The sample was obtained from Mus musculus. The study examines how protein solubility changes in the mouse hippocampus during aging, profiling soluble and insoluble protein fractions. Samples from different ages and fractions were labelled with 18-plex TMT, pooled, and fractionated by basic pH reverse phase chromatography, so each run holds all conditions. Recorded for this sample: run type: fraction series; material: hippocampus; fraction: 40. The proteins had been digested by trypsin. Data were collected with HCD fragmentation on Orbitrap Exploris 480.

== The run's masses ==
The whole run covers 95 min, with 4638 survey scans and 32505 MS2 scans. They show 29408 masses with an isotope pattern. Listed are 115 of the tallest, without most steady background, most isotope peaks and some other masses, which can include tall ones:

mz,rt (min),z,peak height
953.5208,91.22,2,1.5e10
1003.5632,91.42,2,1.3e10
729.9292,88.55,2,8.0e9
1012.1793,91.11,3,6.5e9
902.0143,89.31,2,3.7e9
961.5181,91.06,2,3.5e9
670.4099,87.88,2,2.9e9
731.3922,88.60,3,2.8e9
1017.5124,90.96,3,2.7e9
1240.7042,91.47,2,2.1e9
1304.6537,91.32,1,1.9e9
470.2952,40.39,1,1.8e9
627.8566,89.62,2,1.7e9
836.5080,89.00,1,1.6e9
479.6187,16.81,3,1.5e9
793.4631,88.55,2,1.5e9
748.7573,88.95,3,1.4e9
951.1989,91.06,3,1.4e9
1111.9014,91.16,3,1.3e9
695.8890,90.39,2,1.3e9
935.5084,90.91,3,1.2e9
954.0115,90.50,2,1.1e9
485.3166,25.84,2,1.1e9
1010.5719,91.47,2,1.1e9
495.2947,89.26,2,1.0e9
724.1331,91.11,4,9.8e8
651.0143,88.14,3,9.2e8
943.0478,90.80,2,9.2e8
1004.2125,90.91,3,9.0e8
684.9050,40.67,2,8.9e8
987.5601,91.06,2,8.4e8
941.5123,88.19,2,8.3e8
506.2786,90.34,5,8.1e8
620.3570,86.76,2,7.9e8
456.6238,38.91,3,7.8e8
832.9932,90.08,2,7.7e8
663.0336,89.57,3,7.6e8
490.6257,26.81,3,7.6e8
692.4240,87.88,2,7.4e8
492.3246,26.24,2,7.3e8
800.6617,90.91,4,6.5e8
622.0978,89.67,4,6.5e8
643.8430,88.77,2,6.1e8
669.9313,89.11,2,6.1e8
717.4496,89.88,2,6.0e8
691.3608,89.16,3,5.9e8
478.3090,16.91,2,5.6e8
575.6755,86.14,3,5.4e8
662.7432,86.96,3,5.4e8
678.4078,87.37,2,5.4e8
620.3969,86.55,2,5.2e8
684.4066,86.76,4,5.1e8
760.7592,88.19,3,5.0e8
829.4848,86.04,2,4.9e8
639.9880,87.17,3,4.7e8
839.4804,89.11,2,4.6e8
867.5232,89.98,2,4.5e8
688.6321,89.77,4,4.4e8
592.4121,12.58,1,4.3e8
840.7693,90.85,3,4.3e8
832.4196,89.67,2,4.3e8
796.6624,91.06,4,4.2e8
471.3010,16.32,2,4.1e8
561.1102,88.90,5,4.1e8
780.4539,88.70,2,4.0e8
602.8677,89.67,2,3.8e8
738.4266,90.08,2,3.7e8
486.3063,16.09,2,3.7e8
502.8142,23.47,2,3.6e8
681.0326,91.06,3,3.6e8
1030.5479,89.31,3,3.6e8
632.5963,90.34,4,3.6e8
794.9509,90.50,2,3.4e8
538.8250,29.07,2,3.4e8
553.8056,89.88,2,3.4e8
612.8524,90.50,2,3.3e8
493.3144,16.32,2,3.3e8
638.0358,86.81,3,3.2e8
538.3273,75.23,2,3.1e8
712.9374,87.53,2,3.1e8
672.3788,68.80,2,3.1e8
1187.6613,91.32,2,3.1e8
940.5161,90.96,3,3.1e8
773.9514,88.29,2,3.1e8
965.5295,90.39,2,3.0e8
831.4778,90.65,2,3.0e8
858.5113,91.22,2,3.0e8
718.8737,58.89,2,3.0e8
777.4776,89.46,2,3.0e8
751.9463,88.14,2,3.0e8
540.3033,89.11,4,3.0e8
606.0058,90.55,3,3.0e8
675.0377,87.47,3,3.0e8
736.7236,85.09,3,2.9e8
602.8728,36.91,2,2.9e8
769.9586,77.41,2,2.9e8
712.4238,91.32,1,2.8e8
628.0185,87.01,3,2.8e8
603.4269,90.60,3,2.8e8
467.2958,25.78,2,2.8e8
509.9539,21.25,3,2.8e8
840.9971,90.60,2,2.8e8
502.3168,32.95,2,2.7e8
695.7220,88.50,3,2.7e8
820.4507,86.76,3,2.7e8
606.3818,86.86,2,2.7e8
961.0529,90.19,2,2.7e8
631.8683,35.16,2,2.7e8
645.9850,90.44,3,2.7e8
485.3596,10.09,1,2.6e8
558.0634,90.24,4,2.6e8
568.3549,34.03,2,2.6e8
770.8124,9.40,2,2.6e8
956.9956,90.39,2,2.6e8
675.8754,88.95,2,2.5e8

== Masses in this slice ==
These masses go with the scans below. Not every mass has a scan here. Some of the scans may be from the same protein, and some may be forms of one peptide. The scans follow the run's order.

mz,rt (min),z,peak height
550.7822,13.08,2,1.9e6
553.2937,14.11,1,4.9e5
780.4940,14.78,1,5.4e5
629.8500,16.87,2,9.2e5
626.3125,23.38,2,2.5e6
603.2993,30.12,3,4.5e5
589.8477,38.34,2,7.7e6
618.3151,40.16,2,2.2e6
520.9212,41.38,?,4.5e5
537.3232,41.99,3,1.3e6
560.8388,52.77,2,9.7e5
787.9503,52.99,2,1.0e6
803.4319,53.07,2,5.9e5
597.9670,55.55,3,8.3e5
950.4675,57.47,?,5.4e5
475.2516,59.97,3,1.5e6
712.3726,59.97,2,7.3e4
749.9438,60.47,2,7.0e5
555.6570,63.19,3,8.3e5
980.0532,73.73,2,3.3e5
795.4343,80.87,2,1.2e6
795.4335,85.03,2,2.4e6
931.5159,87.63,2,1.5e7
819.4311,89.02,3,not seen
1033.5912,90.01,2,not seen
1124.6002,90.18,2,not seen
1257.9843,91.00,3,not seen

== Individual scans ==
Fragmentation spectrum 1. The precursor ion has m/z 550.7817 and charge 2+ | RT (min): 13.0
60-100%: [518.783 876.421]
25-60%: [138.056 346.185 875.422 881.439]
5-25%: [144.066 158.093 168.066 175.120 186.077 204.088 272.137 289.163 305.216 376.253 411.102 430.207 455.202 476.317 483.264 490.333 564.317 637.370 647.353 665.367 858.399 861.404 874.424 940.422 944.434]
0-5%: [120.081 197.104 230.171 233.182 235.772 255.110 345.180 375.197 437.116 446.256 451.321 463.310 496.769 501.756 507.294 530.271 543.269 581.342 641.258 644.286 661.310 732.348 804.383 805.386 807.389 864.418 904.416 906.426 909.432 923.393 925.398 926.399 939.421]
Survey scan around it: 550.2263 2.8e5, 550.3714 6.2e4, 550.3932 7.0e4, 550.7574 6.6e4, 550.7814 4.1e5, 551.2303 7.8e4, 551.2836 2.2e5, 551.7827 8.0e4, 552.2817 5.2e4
Annotation:
m/z 518.783: parent-CH4SO^2
m/z 175.120: y1
m/z 665.367: b4
m/z 376.253: b1
m/z 637.370: a4
m/z 289.163: y2
m/z 564.317: b3
m/z 158.093: y1-NH3
m/z 272.137: y2-NH3
m/z 305.216: whole tag
m/z 647.353: b4-H2O
m/z 661.310: y6-CH4SO
m/z 507.294: b2
m/z 530.271: y5-CH4SO
Possible peptides:
1. (tmtpro)-AMGTM(ox)NR [highly likely, 90%]
From: Charged multivesicular body protein 2a (Chmp2a, Q9DB34)

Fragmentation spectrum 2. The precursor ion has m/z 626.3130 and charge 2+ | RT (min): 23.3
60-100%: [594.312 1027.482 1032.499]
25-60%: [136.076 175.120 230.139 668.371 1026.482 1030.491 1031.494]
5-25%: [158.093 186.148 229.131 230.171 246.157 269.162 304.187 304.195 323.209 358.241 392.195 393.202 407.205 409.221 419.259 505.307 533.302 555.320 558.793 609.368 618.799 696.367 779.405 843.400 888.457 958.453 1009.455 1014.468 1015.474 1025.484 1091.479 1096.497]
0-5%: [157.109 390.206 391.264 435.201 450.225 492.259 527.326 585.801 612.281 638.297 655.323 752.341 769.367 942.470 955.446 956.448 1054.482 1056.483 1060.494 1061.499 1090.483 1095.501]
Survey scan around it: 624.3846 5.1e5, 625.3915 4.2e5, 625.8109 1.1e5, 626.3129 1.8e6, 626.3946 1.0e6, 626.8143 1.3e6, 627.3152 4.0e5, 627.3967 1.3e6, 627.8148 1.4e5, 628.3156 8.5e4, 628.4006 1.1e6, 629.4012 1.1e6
Annotation:
m/z 594.312: parent-CH4SO^2
m/z 668.371: a3
m/z 175.120: y1
m/z 136.076: Imm-Y
m/z 533.302: b2
m/z 696.367: b3
m/z 779.405: b4-CH4SO
m/z 409.221: y3
m/z 392.195: y3-NH3
m/z 229.131: y2-NH3
m/z 843.400: b4
m/z 419.259: b1
m/z 505.307: a2
m/z 158.093: y1-NH3
m/z 246.157: y2
m/z 492.259: y4-CH4SO
m/z 942.470: b5-CH4SO
m/z 769.367: y6-CH4SO
m/z 655.323: y5-CH4SO
m/z 391.264: a1
m/z 157.109: y1-H2O
Possible peptides:
1. (tmtpro)-NNYM(ox)YAR [almost certain, 99%]
From: Neuronal pentraxin receptor (Nptxr, Q99J85)

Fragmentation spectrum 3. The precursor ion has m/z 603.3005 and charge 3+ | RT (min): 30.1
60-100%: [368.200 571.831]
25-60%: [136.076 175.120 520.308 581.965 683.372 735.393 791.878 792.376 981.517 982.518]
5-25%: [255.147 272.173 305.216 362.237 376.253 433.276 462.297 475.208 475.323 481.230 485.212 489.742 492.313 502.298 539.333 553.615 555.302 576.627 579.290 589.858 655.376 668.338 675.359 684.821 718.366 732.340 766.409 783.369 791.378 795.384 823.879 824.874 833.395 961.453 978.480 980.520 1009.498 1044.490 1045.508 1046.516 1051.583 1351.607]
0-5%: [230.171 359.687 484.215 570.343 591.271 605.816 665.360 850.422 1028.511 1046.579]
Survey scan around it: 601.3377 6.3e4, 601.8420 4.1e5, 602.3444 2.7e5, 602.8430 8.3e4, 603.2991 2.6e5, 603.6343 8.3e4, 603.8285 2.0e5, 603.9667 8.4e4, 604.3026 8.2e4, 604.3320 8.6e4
Annotation:
m/z 368.200: y6^2
m/z 136.076: Imm-Y
m/z 581.965: parent-CH4SO^3
m/z 735.393: y6
m/z 520.308: b3
m/z 683.372: b4
m/z 175.120: y1
m/z 272.173: y2
m/z 555.302: y5-NH3
m/z 655.376: a4
m/z 718.366: y6-NH3
m/z 833.395: y7-NH3
m/z 1009.498: b7-CH4SO
m/z 255.147: y2-NH3
m/z 305.216: whole tag
m/z 433.276: b2
m/z 961.453: y8-NH3
m/z 489.742: y8^2
m/z 766.409: b5-CH4SO
m/z 481.230: y8-NH3^2
m/z 492.313: a3
m/z 376.253: b1
m/z 502.298: b3-H2O
m/z 978.480: y8
m/z 665.360: b4-H2O
m/z 850.422: y7
m/z 359.687: y6-NH3^2
Possible peptides:
1. (tmtpro)-AGSYM(ox)QDYGSRPR [almost certain, 99%]
From: Isoform A of Huntingtin-associated protein 1 (Hap1, O35668-2) (or a close relative)

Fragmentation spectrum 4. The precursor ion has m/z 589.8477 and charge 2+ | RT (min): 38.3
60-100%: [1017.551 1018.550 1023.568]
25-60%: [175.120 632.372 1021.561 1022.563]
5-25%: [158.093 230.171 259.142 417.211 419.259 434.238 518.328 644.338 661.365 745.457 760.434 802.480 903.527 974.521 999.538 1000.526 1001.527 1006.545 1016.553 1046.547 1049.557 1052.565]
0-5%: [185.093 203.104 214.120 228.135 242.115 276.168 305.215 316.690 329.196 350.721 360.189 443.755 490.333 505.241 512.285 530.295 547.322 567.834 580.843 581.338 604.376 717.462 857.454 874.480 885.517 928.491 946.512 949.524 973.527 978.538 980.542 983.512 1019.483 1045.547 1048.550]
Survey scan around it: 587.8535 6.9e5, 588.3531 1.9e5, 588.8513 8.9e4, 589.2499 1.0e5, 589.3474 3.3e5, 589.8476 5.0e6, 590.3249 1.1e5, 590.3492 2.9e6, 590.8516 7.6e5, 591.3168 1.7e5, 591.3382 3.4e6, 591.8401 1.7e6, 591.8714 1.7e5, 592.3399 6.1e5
Annotation:
m/z 632.372: b3
m/z 175.120: y1
m/z 419.259: b1
m/z 745.457: b4
m/z 518.328: b2
m/z 259.142: y2-NH3
m/z 661.365: y6
m/z 158.093: y1-NH3
m/z 802.480: b5
m/z 434.238: y4
m/z 644.338: y6-NH3
m/z 760.434: y7
m/z 903.527: b6
m/z 417.211: y4-NH3
m/z 276.168: y2
m/z 581.338: parent-NH3^2
m/z 547.322: y5
m/z 490.333: a2
m/z 580.843: parent-H2O^2
m/z 360.189: y3-NH3
m/z 305.215: whole tag
m/z 604.376: a3
m/z 530.295: y5-NH3
m/z 717.462: a4
m/z 885.517: b6-H2O
Possible peptides:
1. (tmtpro)-NVNLGTTR [almost certain, 99%]
From: CLIP-associating protein 1 (Clasp1, Q80TV8)

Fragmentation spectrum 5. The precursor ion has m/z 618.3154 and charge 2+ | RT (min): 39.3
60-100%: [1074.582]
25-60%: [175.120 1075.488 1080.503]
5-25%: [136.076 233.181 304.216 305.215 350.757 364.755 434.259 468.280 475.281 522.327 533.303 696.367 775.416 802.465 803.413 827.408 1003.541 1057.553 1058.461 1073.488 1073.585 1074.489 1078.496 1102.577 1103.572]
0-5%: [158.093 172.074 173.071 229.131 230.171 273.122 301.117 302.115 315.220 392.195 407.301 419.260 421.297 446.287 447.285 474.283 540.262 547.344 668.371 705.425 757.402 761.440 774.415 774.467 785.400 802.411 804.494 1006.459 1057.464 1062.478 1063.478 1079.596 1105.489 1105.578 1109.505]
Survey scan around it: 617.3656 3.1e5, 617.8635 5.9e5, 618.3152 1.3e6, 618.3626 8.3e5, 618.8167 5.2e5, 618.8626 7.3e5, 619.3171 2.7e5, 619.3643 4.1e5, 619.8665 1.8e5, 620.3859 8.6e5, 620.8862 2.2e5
Relative to scan 2, this peptide measures about 16.00 Da lighter. Shared peaks include scan 2's b1, b2, b3 and y1. Shifted by that mass: that scan's b4 to 827.408.
Annotation:
m/z 175.120: y1
m/z 136.076: Imm-Y
m/z 533.303: b2
m/z 696.367: b3
m/z 827.408: b4
m/z 305.215: whole tag
m/z 158.093: y1-NH3
m/z 229.131: y2-NH3
m/z 392.195: y3-NH3
m/z 668.371: a3
m/z 419.260: b1
m/z 540.262: y4
Possible peptides:
1. (tmtpro)-NNYMYAR [highly likely, 95%]
From: Neuronal pentraxin receptor (Nptxr, Q99J85)

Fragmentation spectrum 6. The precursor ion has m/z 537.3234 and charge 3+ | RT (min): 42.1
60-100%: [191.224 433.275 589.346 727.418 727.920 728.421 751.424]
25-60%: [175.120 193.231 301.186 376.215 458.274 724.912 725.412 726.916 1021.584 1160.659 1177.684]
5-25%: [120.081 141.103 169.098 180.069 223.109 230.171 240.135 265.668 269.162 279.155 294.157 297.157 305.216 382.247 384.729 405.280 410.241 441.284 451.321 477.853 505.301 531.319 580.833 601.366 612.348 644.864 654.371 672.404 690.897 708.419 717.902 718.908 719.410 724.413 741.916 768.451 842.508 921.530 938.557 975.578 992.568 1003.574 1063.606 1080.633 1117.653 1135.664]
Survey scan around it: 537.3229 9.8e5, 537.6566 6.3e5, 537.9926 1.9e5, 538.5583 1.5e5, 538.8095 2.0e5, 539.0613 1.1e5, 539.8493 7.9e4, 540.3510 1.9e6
Annotation:
m/z 589.346: y12^2
m/z 433.275: b1
m/z 751.424: y7-NH3
m/z 175.120: y1
m/z 1160.659: y12-NH3
m/z 458.274: y4
m/z 1177.684: y12
m/z 376.215: y7-NH3^2
m/z 768.451: y7
m/z 654.371: y6-NH3
m/z 384.729: y7^2
m/z 297.157: int(PAAG)
m/z 992.568: y10-NH3
m/z 601.366: b3
m/z 1135.664: b9-NH3
m/z 405.280: a1
m/z 141.103: int(PA-CO)
m/z 1063.606: y11-NH3
m/z 169.098: int(PA)
m/z 410.241: int(PAAGL)
m/z 531.319: parent-H2O^3
m/z 672.404: b4
m/z 240.135: int(PAA)
m/z 305.216: whole tag
m/z 1080.633: y11
m/z 938.557: y9
m/z 505.301: y10^2
m/z 842.508: b6
m/z 580.833: y12-NH3^2
Possible peptides:
1. (tmtpro)-QPAAGLPGRPVSR [almost certain, 99%]
From: Microtubule-associated protein tau (Mapt, P10637)

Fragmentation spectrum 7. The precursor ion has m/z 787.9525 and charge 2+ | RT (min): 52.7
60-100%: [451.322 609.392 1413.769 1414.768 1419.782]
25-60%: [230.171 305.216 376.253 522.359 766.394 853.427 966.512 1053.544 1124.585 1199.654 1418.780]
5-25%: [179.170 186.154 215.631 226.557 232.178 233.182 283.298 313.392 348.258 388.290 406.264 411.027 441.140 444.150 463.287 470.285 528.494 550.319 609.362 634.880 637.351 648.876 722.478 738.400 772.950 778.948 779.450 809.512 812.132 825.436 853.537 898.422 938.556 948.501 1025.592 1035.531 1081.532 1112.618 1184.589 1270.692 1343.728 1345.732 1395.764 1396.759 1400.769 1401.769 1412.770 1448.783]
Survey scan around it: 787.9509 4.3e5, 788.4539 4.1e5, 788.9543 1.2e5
Annotation:
m/z 451.322: y1
m/z 609.392: y3
m/z 853.427: b6
m/z 376.253: b1
m/z 966.512: b7
m/z 1053.544: b8
m/z 522.359: y2
m/z 766.394: b5
m/z 1199.654: y9
m/z 1124.585: b9
m/z 305.216: whole tag
m/z 809.512: y5
m/z 722.478: y4
m/z 463.287: b2
m/z 948.501: b7-H2O
m/z 779.450: parent-H2O^2 M+1
m/z 348.258: a1
m/z 637.351: b4
m/z 738.400: a5
m/z 550.319: b3
m/z 1035.531: b8-H2O
m/z 1112.618: y8
m/z 938.556: y6
m/z 778.948: parent-H2O^2
m/z 1025.592: y7
m/z 825.436: a6
Possible peptides:
1. (tmtpro)-ASSSESLSAK(tmtpro) [almost certain, 99%]
From: Kinase non-catalytic C-lobe domain-containing protein 1 (Kndc1, Q0KK55)

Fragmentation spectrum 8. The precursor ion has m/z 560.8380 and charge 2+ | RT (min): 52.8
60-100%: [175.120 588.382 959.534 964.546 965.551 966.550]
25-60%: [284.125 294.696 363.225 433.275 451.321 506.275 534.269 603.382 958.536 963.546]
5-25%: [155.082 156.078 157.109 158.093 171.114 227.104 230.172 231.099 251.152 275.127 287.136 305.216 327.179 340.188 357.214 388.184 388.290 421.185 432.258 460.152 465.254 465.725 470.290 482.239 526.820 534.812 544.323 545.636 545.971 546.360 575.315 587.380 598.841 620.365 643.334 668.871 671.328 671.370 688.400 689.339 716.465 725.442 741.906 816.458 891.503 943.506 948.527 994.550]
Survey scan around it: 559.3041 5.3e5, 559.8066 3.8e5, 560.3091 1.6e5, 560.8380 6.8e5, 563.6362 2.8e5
Annotation:
m/z 175.120: y1
m/z 603.382: b3
m/z 433.275: b1
m/z 305.216: whole tag
m/z 546.360: b2
m/z 158.093: y1-NH3
m/z 688.400: y6
m/z 388.184: y3-NH3
m/z 287.136: y2-NH3
m/z 671.370: y6-NH3
m/z 716.465: b4
m/z 157.109: y1-H2O
m/z 575.315: y5
Possible peptides:
1. (tmtpro)-QLGLTER [highly likely, 90%]
From: Ephrin type-B receptor 3 (Ephb3, P54754)

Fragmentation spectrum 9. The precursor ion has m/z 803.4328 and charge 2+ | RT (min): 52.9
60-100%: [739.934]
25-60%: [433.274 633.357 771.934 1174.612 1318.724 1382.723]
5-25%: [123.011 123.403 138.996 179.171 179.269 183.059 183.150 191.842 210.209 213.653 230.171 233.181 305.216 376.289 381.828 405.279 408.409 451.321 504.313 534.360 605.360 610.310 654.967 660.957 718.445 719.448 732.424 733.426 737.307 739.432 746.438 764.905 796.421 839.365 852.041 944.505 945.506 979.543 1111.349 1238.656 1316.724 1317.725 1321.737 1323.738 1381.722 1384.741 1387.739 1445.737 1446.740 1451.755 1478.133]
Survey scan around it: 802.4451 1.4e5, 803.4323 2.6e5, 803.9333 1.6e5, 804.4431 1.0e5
Annotation:
m/z 433.274: b1
m/z 633.357: b3
m/z 504.313: b2
m/z 746.438: b4
m/z 534.360: y2-CH4SO
m/z 796.421: y4-CH4SO
m/z 718.445: a4
m/z 451.321: y1
m/z 605.360: a3
m/z 305.216: whole tag
m/z 944.505: b6-CH4SO
m/z 405.279: a1
Possible peptides:
1. (tmtpro)-QAEIM(ox)DM(ox)K(tmtpro) [highly likely, 90%]
From: Charged multivesicular body protein 2a (Chmp2a, Q9DB34)

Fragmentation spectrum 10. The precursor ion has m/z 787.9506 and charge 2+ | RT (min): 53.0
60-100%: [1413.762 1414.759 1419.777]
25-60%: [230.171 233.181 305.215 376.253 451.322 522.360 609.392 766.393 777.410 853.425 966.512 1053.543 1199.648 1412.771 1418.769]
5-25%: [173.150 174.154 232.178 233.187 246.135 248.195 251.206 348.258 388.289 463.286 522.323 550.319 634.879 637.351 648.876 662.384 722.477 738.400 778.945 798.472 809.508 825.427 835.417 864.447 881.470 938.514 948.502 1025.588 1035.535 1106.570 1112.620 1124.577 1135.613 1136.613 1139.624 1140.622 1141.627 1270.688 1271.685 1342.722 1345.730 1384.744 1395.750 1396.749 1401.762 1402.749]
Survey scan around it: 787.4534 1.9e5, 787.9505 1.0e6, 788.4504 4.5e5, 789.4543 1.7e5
Same precursor as scan 7 and at about the same time. Recurring here: that scan's y1, y2, y3, y4, y5, y7, y8 and y9.
Annotation:
m/z 609.392: y3
m/z 451.322: y1
m/z 853.425: b6
m/z 376.253: b1
m/z 966.512: b7
m/z 1053.543: b8
m/z 522.360: y2
m/z 1199.648: y9
m/z 305.215: whole tag
m/z 766.393: b5
m/z 809.508: y5
m/z 778.945: parent-H2O^2
m/z 1124.577: b9
m/z 722.477: y4
m/z 463.286: b2
m/z 637.351: b4
m/z 1035.535: b8-H2O
m/z 550.319: b3
m/z 348.258: a1
m/z 948.502: b7-H2O
m/z 738.400: a5
m/z 1025.588: y7
m/z 938.514: a7
m/z 1106.570: b9-H2O
m/z 1112.620: y8
m/z 835.417: b6-H2O
m/z 825.427: a6
m/z 522.323: a3
Possible peptides:
1. (tmtpro)-ASSSESLSAK(tmtpro) [almost certain, 99%]
From: Kinase non-catalytic C-lobe domain-containing protein 1 (Kndc1, Q0KK55)

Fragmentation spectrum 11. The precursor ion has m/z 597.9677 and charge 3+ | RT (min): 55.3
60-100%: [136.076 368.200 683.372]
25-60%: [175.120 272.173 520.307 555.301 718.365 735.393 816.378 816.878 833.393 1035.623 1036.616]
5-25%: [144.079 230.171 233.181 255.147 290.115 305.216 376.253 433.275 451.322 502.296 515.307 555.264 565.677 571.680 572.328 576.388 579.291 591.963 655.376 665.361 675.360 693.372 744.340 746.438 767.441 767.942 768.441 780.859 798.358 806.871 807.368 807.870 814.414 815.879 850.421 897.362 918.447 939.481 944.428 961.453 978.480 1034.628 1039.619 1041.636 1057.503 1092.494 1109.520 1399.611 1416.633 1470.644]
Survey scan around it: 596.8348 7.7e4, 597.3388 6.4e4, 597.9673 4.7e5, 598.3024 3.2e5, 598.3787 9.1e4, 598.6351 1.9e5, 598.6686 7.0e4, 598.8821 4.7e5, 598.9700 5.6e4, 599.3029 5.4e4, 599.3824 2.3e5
Compared with scan 3, the neutral mass is about 16.00 Da lighter. Shared peaks include scan 3's b3, b4, y1, y2, y6, y6^2, y7 and y8.
Annotation:
m/z 136.076: Imm-Y
m/z 368.200: y6^2
m/z 683.372: b4
m/z 520.307: b3
m/z 735.393: y6
m/z 272.173: y2
m/z 718.365: y6-NH3
m/z 175.120: y1
m/z 833.393: y7-NH3
m/z 555.301: y5-NH3
m/z 961.453: y8-NH3
m/z 1399.611: y12-NH3
m/z 655.376: a4
m/z 814.414: b5
m/z 1057.503: b7
m/z 1092.494: y9-NH3
m/z 850.421: y7
m/z 305.216: whole tag
m/z 978.480: y8
m/z 255.147: y2-NH3
m/z 502.296: b3-H2O
m/z 572.328: y5
m/z 376.253: b1
m/z 433.275: b2
m/z 665.361: b4-H2O
m/z 1109.520: y9
m/z 555.264: y9^2
m/z 1416.633: y12
m/z 591.963: parent-H2O^3
m/z 515.307: y4
Possible peptides:
1. (tmtpro)-AGSYMQDYGSRPR [almost certain, 99%]
From: Isoform A of Huntingtin-associated protein 1 (Hap1, O35668-2) (or a close relative)

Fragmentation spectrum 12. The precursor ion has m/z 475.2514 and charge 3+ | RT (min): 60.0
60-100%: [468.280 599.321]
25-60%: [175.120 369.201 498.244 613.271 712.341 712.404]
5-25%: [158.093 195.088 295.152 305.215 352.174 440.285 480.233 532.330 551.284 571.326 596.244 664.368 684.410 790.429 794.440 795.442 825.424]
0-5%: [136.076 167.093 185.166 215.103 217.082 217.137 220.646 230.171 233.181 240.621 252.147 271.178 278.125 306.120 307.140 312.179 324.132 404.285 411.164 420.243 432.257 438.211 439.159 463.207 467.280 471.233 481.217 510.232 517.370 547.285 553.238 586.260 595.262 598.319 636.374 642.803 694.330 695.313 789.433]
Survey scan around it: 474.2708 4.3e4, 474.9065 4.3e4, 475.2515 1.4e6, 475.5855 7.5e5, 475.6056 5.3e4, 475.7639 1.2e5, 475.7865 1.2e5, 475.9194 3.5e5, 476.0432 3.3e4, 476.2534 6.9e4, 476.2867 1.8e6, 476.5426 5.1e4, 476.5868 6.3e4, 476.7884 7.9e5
Annotation:
m/z 599.321: b2
m/z 468.280: b1
m/z 613.271: y5
m/z 498.244: y4
m/z 175.120: y1
m/z 712.341: y6
m/z 369.201: y3
m/z 712.404: b3
m/z 440.285: a1
m/z 571.326: a2
m/z 305.215: whole tag
m/z 825.424: y7
m/z 684.410: a3
m/z 158.093: y1-NH3
m/z 596.244: y5-NH3
m/z 480.233: y4-H2O
m/z 295.152: y2-NH3
m/z 352.174: y3-NH3
m/z 195.088: int(GH)
m/z 136.076: Imm-Y
m/z 240.621: y4-H2O^2
m/z 312.179: y2
m/z 595.262: y5-H2O
m/z 167.093: int(GH-CO)
m/z 307.140: y5^2
m/z 481.217: y4-NH3
m/z 324.132: int(EGH)
m/z 439.159: int(DEGH)
m/z 695.313: y6-NH3
m/z 215.103: int(VD)
m/z 306.120: int(EGH-H2O)
m/z 694.330: y6-H2O
Possible peptides:
1. (tmtpro)-YMIVDEGHR [almost certain, 99%]
From: SWI/SNF-related matrix-associated actin-dependent regulator of chromatin subfamily A member 4 (Smarca4, Q3TKT4) (or a close relative)

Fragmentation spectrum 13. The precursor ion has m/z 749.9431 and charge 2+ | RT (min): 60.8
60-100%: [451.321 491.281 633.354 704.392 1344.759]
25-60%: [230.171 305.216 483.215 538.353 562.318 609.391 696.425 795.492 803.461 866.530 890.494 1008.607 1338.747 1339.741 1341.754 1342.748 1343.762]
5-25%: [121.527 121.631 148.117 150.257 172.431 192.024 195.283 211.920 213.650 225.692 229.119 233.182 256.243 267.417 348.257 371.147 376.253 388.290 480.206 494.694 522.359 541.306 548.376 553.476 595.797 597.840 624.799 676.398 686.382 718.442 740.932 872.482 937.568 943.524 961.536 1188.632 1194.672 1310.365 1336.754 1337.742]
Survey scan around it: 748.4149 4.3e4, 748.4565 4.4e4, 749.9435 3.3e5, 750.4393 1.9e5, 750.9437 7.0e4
Annotation:
m/z 704.392: b5
m/z 491.281: b2
m/z 451.321: y1
m/z 633.354: b4
m/z 696.425: y4
m/z 803.461: b6
m/z 562.318: b3
m/z 609.391: y3
m/z 795.492: y5
m/z 866.530: y6
m/z 538.353: y2
m/z 890.494: b7
m/z 305.216: whole tag
m/z 1008.607: y8
m/z 376.253: b1
m/z 943.524: b8-H2O
m/z 686.382: b5-H2O
m/z 937.568: y7
m/z 961.536: b8
m/z 676.398: a5
m/z 740.932: parent-H2O^2
m/z 872.482: b7-H2O
m/z 348.257: a1
Possible peptides:
1. (tmtpro)-ADAAAVSASK(tmtpro) [almost certain, 99%]
From: Isoform 2 of Deoxyuridine 5'-triphosphate nucleotidohydrolase (Dut, Q9CQ43-2)

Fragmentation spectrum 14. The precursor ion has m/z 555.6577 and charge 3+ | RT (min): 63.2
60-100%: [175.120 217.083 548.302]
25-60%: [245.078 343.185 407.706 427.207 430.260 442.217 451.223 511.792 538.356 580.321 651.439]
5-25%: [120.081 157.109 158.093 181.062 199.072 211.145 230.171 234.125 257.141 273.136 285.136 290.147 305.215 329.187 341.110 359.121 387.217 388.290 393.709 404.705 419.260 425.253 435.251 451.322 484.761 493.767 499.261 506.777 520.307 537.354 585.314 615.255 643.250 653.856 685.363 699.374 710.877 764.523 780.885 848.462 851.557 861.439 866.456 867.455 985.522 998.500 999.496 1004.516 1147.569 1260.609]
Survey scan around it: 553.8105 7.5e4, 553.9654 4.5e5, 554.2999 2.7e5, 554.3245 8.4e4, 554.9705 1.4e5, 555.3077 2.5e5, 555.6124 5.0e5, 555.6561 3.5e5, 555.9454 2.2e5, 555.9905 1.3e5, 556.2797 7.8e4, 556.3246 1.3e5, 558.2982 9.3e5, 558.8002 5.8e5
Annotation:
m/z 548.302: b2
m/z 442.217: b5-H2O^2
m/z 538.356: y2
m/z 451.223: b5^2
m/z 407.706: b4^2
m/z 343.185: b3^2
m/z 651.439: y3
m/z 451.322: y1
m/z 305.215: whole tag
m/z 851.557: y5
m/z 685.363: b3
m/z 419.260: b1
m/z 764.523: y4
m/z 520.307: a2
Possible peptides:
1. (tmtpro)-NEHESLLSK(tmtpro) [almost certain, 99%]
From: Tubby-related protein 3 (Tulp3, O88413)

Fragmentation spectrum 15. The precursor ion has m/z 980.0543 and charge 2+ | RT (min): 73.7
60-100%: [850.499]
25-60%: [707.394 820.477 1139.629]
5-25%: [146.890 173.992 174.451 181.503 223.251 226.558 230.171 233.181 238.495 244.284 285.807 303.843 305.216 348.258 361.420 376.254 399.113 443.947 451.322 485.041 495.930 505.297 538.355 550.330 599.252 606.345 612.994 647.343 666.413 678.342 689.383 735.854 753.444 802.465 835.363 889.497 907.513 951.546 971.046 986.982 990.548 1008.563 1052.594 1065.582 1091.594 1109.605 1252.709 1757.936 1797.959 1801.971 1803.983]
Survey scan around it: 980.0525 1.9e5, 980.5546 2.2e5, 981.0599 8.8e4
Annotation:
m/z 850.499: y5
m/z 707.394: b4
m/z 1139.629: y8
m/z 820.477: b5
m/z 907.513: b6
m/z 451.322: y1
m/z 505.297: b2
m/z 1109.605: b8
m/z 1091.594: b8-H2O
m/z 376.254: b1
m/z 538.355: y2
m/z 951.546: y6
m/z 348.258: a1
m/z 606.345: b3
m/z 305.216: whole tag
m/z 990.548: b7-H2O
m/z 1052.594: y7
m/z 666.413: y3
m/z 689.383: b4-H2O
m/z 1252.709: y9
m/z 971.046: parent-H2O^2
m/z 753.444: y4
m/z 889.497: b6-H2O
m/z 802.465: b5-H2O
m/z 1008.563: b7
Possible peptides:
1. (tmtpro)-AETTLSTTPSQSK(tmtpro) [almost certain, 99%]
From: CXADR-like membrane protein (Clmp, Q8R373)

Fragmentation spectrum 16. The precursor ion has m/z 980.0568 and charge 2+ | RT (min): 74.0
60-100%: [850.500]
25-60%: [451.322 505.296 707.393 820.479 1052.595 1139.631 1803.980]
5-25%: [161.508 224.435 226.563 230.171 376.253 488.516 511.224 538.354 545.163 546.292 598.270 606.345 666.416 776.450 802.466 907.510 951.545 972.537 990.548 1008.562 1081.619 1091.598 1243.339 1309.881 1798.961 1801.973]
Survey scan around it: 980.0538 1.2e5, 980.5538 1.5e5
The same precursor as scan 15 and at about the same time. Recurring here: scan 15's b7, y1, y2, y3, y5, y6, y7 and y8.
Annotation:
m/z 850.500: y5
m/z 707.393: b4
m/z 820.479: b5
m/z 505.296: b2
m/z 1052.595: y7
m/z 451.322: y1
m/z 1139.631: y8
m/z 1091.598: b8-H2O
m/z 907.510: b6
m/z 990.548: b7-H2O
m/z 606.345: b3
m/z 538.354: y2
m/z 802.466: b5-H2O
m/z 951.545: y6
m/z 1008.562: b7
m/z 376.253: b1
m/z 666.416: y3
Possible peptides:
1. (tmtpro)-AETTLSTTPSQSK(tmtpro) [almost certain, 99%]
From: CXADR-like membrane protein (Clmp, Q8R373)

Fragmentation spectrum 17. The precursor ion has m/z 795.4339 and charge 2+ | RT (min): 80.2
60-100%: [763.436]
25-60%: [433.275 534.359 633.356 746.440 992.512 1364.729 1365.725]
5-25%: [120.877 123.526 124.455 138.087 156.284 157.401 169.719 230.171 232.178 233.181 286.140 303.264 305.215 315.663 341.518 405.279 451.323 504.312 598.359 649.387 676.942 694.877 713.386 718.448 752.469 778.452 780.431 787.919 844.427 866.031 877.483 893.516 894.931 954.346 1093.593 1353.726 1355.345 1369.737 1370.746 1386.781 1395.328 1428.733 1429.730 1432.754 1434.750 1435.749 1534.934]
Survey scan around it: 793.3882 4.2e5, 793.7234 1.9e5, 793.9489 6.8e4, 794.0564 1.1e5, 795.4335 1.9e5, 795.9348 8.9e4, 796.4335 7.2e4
Relative to scan 9, the neutral mass is about 16.00 Da lighter. Recurring here: that scan's b1, b2, b3, b4 and y1.
Annotation:
m/z 763.436: parent-CH4SO^2
m/z 633.356: b3
m/z 992.512: b6
m/z 746.440: b4
m/z 534.359: y2-CH4SO
m/z 433.275: b1
m/z 780.431: y4-CH4SO
m/z 451.323: y1
m/z 877.483: b5
m/z 305.215: whole tag
m/z 504.312: b2
m/z 1093.593: y7-CH4SO
m/z 405.279: a1
m/z 598.359: y2
m/z 893.516: y5-CH4SO
m/z 713.386: y3
m/z 649.387: y3-CH4SO
m/z 844.427: y4
m/z 718.448: a4
Possible peptides:
1. (tmtpro)-QAEIMDM(ox)K(tmtpro) [almost certain, 99%]
From: Charged multivesicular body protein 2a (Chmp2a, Q9DB34)

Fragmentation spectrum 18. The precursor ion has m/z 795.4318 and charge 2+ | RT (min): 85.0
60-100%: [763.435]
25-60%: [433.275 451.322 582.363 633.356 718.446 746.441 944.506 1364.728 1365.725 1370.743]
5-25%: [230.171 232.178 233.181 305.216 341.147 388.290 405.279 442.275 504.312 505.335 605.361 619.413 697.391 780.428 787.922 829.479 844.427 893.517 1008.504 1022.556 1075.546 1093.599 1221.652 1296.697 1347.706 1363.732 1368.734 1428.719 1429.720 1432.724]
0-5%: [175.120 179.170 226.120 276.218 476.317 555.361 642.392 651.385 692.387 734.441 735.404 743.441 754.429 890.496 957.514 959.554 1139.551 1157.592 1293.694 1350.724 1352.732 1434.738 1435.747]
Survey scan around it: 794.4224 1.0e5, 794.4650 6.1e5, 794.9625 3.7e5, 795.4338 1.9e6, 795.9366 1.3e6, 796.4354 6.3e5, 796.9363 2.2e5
Same precursor as scan 17, but 5 min later. A modification may sit on another residue here, which would move the fragments between the two sites. Recurring here: scan 17's b1, b2, b3, b4, y1 and y4.
Annotation:
m/z 763.435: parent-CH4SO^2
m/z 633.356: b3
m/z 582.363: y2
m/z 433.275: b1
m/z 944.506: b6-CH4SO
m/z 718.446: a4
m/z 746.441: b4
m/z 451.322: y1
m/z 780.428: y4-CH4SO
m/z 305.216: whole tag
m/z 504.312: b2
m/z 697.391: y3
m/z 1093.599: y7-CH4SO
m/z 893.517: y5-CH4SO
m/z 1008.504: b6
m/z 605.361: a3
m/z 829.479: b5-CH4SO
m/z 405.279: a1
m/z 1075.546: b7-CH4SO
m/z 1022.556: y6-CH4SO
m/z 844.427: y4
m/z 1157.592: y7
m/z 476.317: a2
m/z 957.514: y5
m/z 1139.551: b7
Possible peptides:
1. (tmtpro)-QAEIM(ox)DMK(tmtpro) [almost certain, 99%]
From: Charged multivesicular body protein 2a (Chmp2a, Q9DB34)

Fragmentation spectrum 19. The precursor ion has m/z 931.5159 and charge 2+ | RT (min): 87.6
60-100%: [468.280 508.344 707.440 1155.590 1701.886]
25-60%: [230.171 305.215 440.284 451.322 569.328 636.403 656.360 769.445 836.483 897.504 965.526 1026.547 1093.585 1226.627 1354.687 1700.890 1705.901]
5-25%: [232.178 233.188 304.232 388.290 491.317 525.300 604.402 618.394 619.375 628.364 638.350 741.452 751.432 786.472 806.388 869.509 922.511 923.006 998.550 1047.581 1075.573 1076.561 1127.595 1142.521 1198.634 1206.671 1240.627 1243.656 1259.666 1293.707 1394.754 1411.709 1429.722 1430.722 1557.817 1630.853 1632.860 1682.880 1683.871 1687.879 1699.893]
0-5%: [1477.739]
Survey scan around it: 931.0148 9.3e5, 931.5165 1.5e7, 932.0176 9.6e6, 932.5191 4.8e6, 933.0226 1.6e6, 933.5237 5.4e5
Annotation:
m/z 508.344: y2
m/z 468.280: b1
m/z 1155.590: b7
m/z 707.440: y4
m/z 656.360: b3
m/z 636.403: y3
m/z 1226.627: b8
m/z 897.504: b5
m/z 1026.547: b6
m/z 569.328: b2
m/z 769.445: b4
m/z 836.483: y5
m/z 451.322: y1
m/z 305.215: whole tag
m/z 965.526: y6
m/z 440.284: a1
m/z 1354.687: b9
m/z 1093.585: y7
m/z 1394.754: y10
m/z 741.452: a4
m/z 923.006: parent-NH3^2
m/z 1076.561: y7-NH3
m/z 638.350: b3-H2O
m/z 1206.671: y8
m/z 619.375: y3-NH3
m/z 1293.707: y9
m/z 751.432: b4-H2O
m/z 869.509: a5
m/z 1411.709: b10
m/z 922.511: parent-H2O^2
m/z 998.550: a6
m/z 628.364: a3
m/z 1127.595: a7
m/z 491.317: y2-NH3
m/z 1075.573: y7-H2O
m/z 1198.634: a8
m/z 618.394: y3-H2O
Possible peptides:
1. (tmtpro)-YTSLQEEAQGK(tmtpro) [almost certain, 99%]
From: Kinesin-like protein KIF3A (Kif3a, P28741)

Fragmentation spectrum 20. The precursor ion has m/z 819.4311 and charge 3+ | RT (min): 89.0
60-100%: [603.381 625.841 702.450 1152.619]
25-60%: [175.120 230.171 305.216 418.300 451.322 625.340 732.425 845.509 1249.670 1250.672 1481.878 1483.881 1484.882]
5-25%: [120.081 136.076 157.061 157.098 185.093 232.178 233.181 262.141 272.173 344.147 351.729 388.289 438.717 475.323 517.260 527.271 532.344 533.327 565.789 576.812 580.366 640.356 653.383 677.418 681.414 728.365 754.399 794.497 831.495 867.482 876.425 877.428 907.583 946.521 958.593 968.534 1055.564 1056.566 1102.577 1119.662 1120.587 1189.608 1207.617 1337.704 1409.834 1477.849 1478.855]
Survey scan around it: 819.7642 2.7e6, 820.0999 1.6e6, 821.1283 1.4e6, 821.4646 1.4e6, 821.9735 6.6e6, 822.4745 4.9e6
Annotation:
m/z 603.381: b4
m/z 702.450: b5
m/z 1152.619: y11
m/z 625.841: y12^2 M+1
m/z 625.340: y12^2
m/z 1250.672: y12 M+1
m/z 1249.670: y12
m/z 175.120: y1
m/z 305.216: whole tag
m/z 418.300: b1
m/z 946.521: b7
m/z 754.399: y7
m/z 532.344: b3
m/z 527.271: y5
m/z 831.495: b6
m/z 576.812: y11^2
m/z 867.482: y8
m/z 968.534: y9
m/z 1056.566: y10 M+1
m/z 1189.608: b10-H2O
m/z 640.356: y6
m/z 157.098: int(SP-CO)
m/z 1055.564: y10
m/z 1102.577: b9-H2O
m/z 475.323: b2
m/z 1207.617: b10
m/z 185.093: int(SP)
m/z 344.147: int(VED)
m/z 1120.587: b9
Possible peptides:
1. (tmtpro)-LGGAVEDSSSPPSTLNLSGAHR [almost certain, 99%]
From: Caytaxin (Atcay, Q8BHE3)

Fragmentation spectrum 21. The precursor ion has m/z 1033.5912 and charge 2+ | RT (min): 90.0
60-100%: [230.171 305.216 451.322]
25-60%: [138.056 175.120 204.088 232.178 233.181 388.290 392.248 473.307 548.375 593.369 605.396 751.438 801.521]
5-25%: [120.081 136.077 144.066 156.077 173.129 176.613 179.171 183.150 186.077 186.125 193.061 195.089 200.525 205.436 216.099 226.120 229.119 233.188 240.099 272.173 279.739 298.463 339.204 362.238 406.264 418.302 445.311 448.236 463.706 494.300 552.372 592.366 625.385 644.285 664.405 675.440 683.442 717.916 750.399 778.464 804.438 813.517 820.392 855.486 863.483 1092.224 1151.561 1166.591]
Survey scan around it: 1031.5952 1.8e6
Annotation:
m/z 451.322: y1
m/z 305.216: whole tag
m/z 548.375: y2
m/z 801.521: y5
m/z 605.396: y3
m/z 392.248: b1
m/z 750.399: b5
m/z 1166.591: b9
m/z 863.483: b6
Possible peptides:
1. (tmtpro)-SAAESISESVPVGPK(tmtpro) [highly likely, 90%]
From: Ubiquitin carboxyl-terminal hydrolase 5 (Usp5, P56399)

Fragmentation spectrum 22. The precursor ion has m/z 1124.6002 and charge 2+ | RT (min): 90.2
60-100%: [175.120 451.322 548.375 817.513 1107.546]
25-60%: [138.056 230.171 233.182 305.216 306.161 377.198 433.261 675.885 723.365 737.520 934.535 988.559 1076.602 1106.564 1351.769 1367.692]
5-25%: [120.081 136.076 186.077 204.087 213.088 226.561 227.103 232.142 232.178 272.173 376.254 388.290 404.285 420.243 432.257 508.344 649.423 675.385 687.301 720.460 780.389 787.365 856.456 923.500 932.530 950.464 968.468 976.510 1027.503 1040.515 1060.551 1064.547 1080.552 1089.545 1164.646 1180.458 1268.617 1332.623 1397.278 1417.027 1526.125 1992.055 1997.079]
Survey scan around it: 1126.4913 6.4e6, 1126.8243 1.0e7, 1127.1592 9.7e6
Annotation:
m/z 548.375: y2
m/z 451.322: y1
m/z 817.513: y5
m/z 305.216: whole tag
m/z 723.365: b4-CH4SO
m/z 1367.692: b10-CH4SO
m/z 1268.617: b9-CH4SO
m/z 136.076: Imm-Y
m/z 787.365: b4
m/z 649.423: y3
m/z 976.510: b7-CH4SO
m/z 1040.515: b7
m/z 780.389: b5-CH4SO
m/z 1332.623: b9
m/z 720.460: y4
Possible peptides:
1. (tmtpro)-GM(ox)YDGPVYEVPATPK(tmtpro) [highly likely, 90%]
From: Dihydropyrimidinase-related protein 1 (Crmp1, P97427)

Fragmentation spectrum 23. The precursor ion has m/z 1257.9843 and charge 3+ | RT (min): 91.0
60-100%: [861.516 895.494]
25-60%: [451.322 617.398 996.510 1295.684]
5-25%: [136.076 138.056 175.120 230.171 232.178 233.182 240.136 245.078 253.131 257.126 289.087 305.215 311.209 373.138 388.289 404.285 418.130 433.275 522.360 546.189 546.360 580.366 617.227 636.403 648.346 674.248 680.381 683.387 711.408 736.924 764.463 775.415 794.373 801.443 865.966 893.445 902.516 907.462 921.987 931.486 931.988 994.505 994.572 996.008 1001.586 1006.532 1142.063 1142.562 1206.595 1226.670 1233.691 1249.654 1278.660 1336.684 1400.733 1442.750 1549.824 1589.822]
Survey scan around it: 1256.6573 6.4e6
Annotation:
m/z 895.494: y5
m/z 451.322: y1
m/z 996.510: b12^2 M+1
m/z 1233.691: y9
m/z 865.966: b10^2
m/z 996.008: b12^2
m/z 240.136: int(PAA)
m/z 305.215: whole tag
m/z 801.443: b9^2
m/z 931.988: b11^2 M+1
m/z 1142.562: b14^2 M+1
m/z 994.572: y6
m/z 931.486: b11^2
m/z 680.381: b7^2
m/z 736.924: b8^2
m/z 580.366: y2
m/z 711.408: y3
m/z 1142.063: b14^2
m/z 136.076: Imm-Y
Possible peptides:
1. (tmtpro)-SK(tmtpro)SMTSELEEMEYEQQPAAVPSMEK(tmtpro) [highly likely, 90%]
From: SH3 and multiple ankyrin repeat domains protein 1 (Shank1, D3YZU4)

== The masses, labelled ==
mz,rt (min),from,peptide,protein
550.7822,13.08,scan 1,(tmtpro)-AMGTM(ox)NR,Chmp2a
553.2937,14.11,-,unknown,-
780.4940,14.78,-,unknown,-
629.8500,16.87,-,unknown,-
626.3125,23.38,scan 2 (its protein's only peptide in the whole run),(tmtpro)-NNYM(ox)YAR,Nptxr (rests on one peptide)
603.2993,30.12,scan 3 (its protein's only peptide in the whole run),(tmtpro)-AGSYM(ox)QDYGSRPR,Hap1 (or a close relative) (rests on one peptide)
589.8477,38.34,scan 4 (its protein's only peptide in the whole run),(tmtpro)-NVNLGTTR,Clasp1 (rests on one peptide)
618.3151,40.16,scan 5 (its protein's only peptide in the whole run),(tmtpro)-NNYMYAR,Nptxr (rests on one peptide)
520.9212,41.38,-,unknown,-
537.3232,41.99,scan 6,(tmtpro)-QPAAGLPGRPVSR,Mapt
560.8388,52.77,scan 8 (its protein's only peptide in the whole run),(tmtpro)-QLGLTER,Ephb3 (rests on one peptide)
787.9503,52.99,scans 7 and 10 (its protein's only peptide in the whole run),(tmtpro)-ASSSESLSAK(tmtpro),Kndc1 (rests on one peptide)
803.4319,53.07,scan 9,(tmtpro)-QAEIM(ox)DM(ox)K(tmtpro),Chmp2a
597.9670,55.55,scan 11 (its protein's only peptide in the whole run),(tmtpro)-AGSYMQDYGSRPR,Hap1 (or a close relative) (rests on one peptide)
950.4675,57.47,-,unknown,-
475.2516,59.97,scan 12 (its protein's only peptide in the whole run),(tmtpro)-YMIVDEGHR,Smarca4 (or a close relative) (rests on one peptide)
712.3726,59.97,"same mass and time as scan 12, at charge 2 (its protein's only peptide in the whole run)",(tmtpro)-YMIVDEGHR,Smarca4 (or a close relative) (rests on one peptide)
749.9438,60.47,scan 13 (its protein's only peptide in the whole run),(tmtpro)-ADAAAVSASK(tmtpro),Dut (rests on one peptide)
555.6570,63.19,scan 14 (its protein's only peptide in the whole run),(tmtpro)-NEHESLLSK(tmtpro),Tulp3 (rests on one peptide)
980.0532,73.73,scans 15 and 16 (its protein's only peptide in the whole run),(tmtpro)-AETTLSTTPSQSK(tmtpro),Clmp (rests on one peptide)
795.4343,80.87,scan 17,(tmtpro)-QAEIMDM(ox)K(tmtpro),Chmp2a
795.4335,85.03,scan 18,(tmtpro)-QAEIM(ox)DMK(tmtpro),Chmp2a
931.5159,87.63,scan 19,(tmtpro)-YTSLQEEAQGK(tmtpro),Kif3a
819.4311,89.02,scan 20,(tmtpro)-LGGAVEDSSSPPSTLNLSGAHR,Atcay
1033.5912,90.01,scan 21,(tmtpro)-SAAESISESVPVGPK(tmtpro),Usp5
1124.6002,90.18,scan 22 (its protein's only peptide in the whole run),(tmtpro)-GM(ox)YDGPVYEVPATPK(tmtpro),Crmp1 (rests on one peptide)
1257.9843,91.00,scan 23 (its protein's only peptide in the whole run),(tmtpro)-SK(tmtpro)SMTSELEEMEYEQQPAAVPSMEK(tmtpro),Shank1 (rests on one peptide)

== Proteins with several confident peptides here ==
- Scans 1, 9, 17 and 18: 2 peptides of Charged multivesicular body protein 2a (Chmp2a, Q9DB34). These scans cover residues 109-115 and 132-139 of its 222 residues.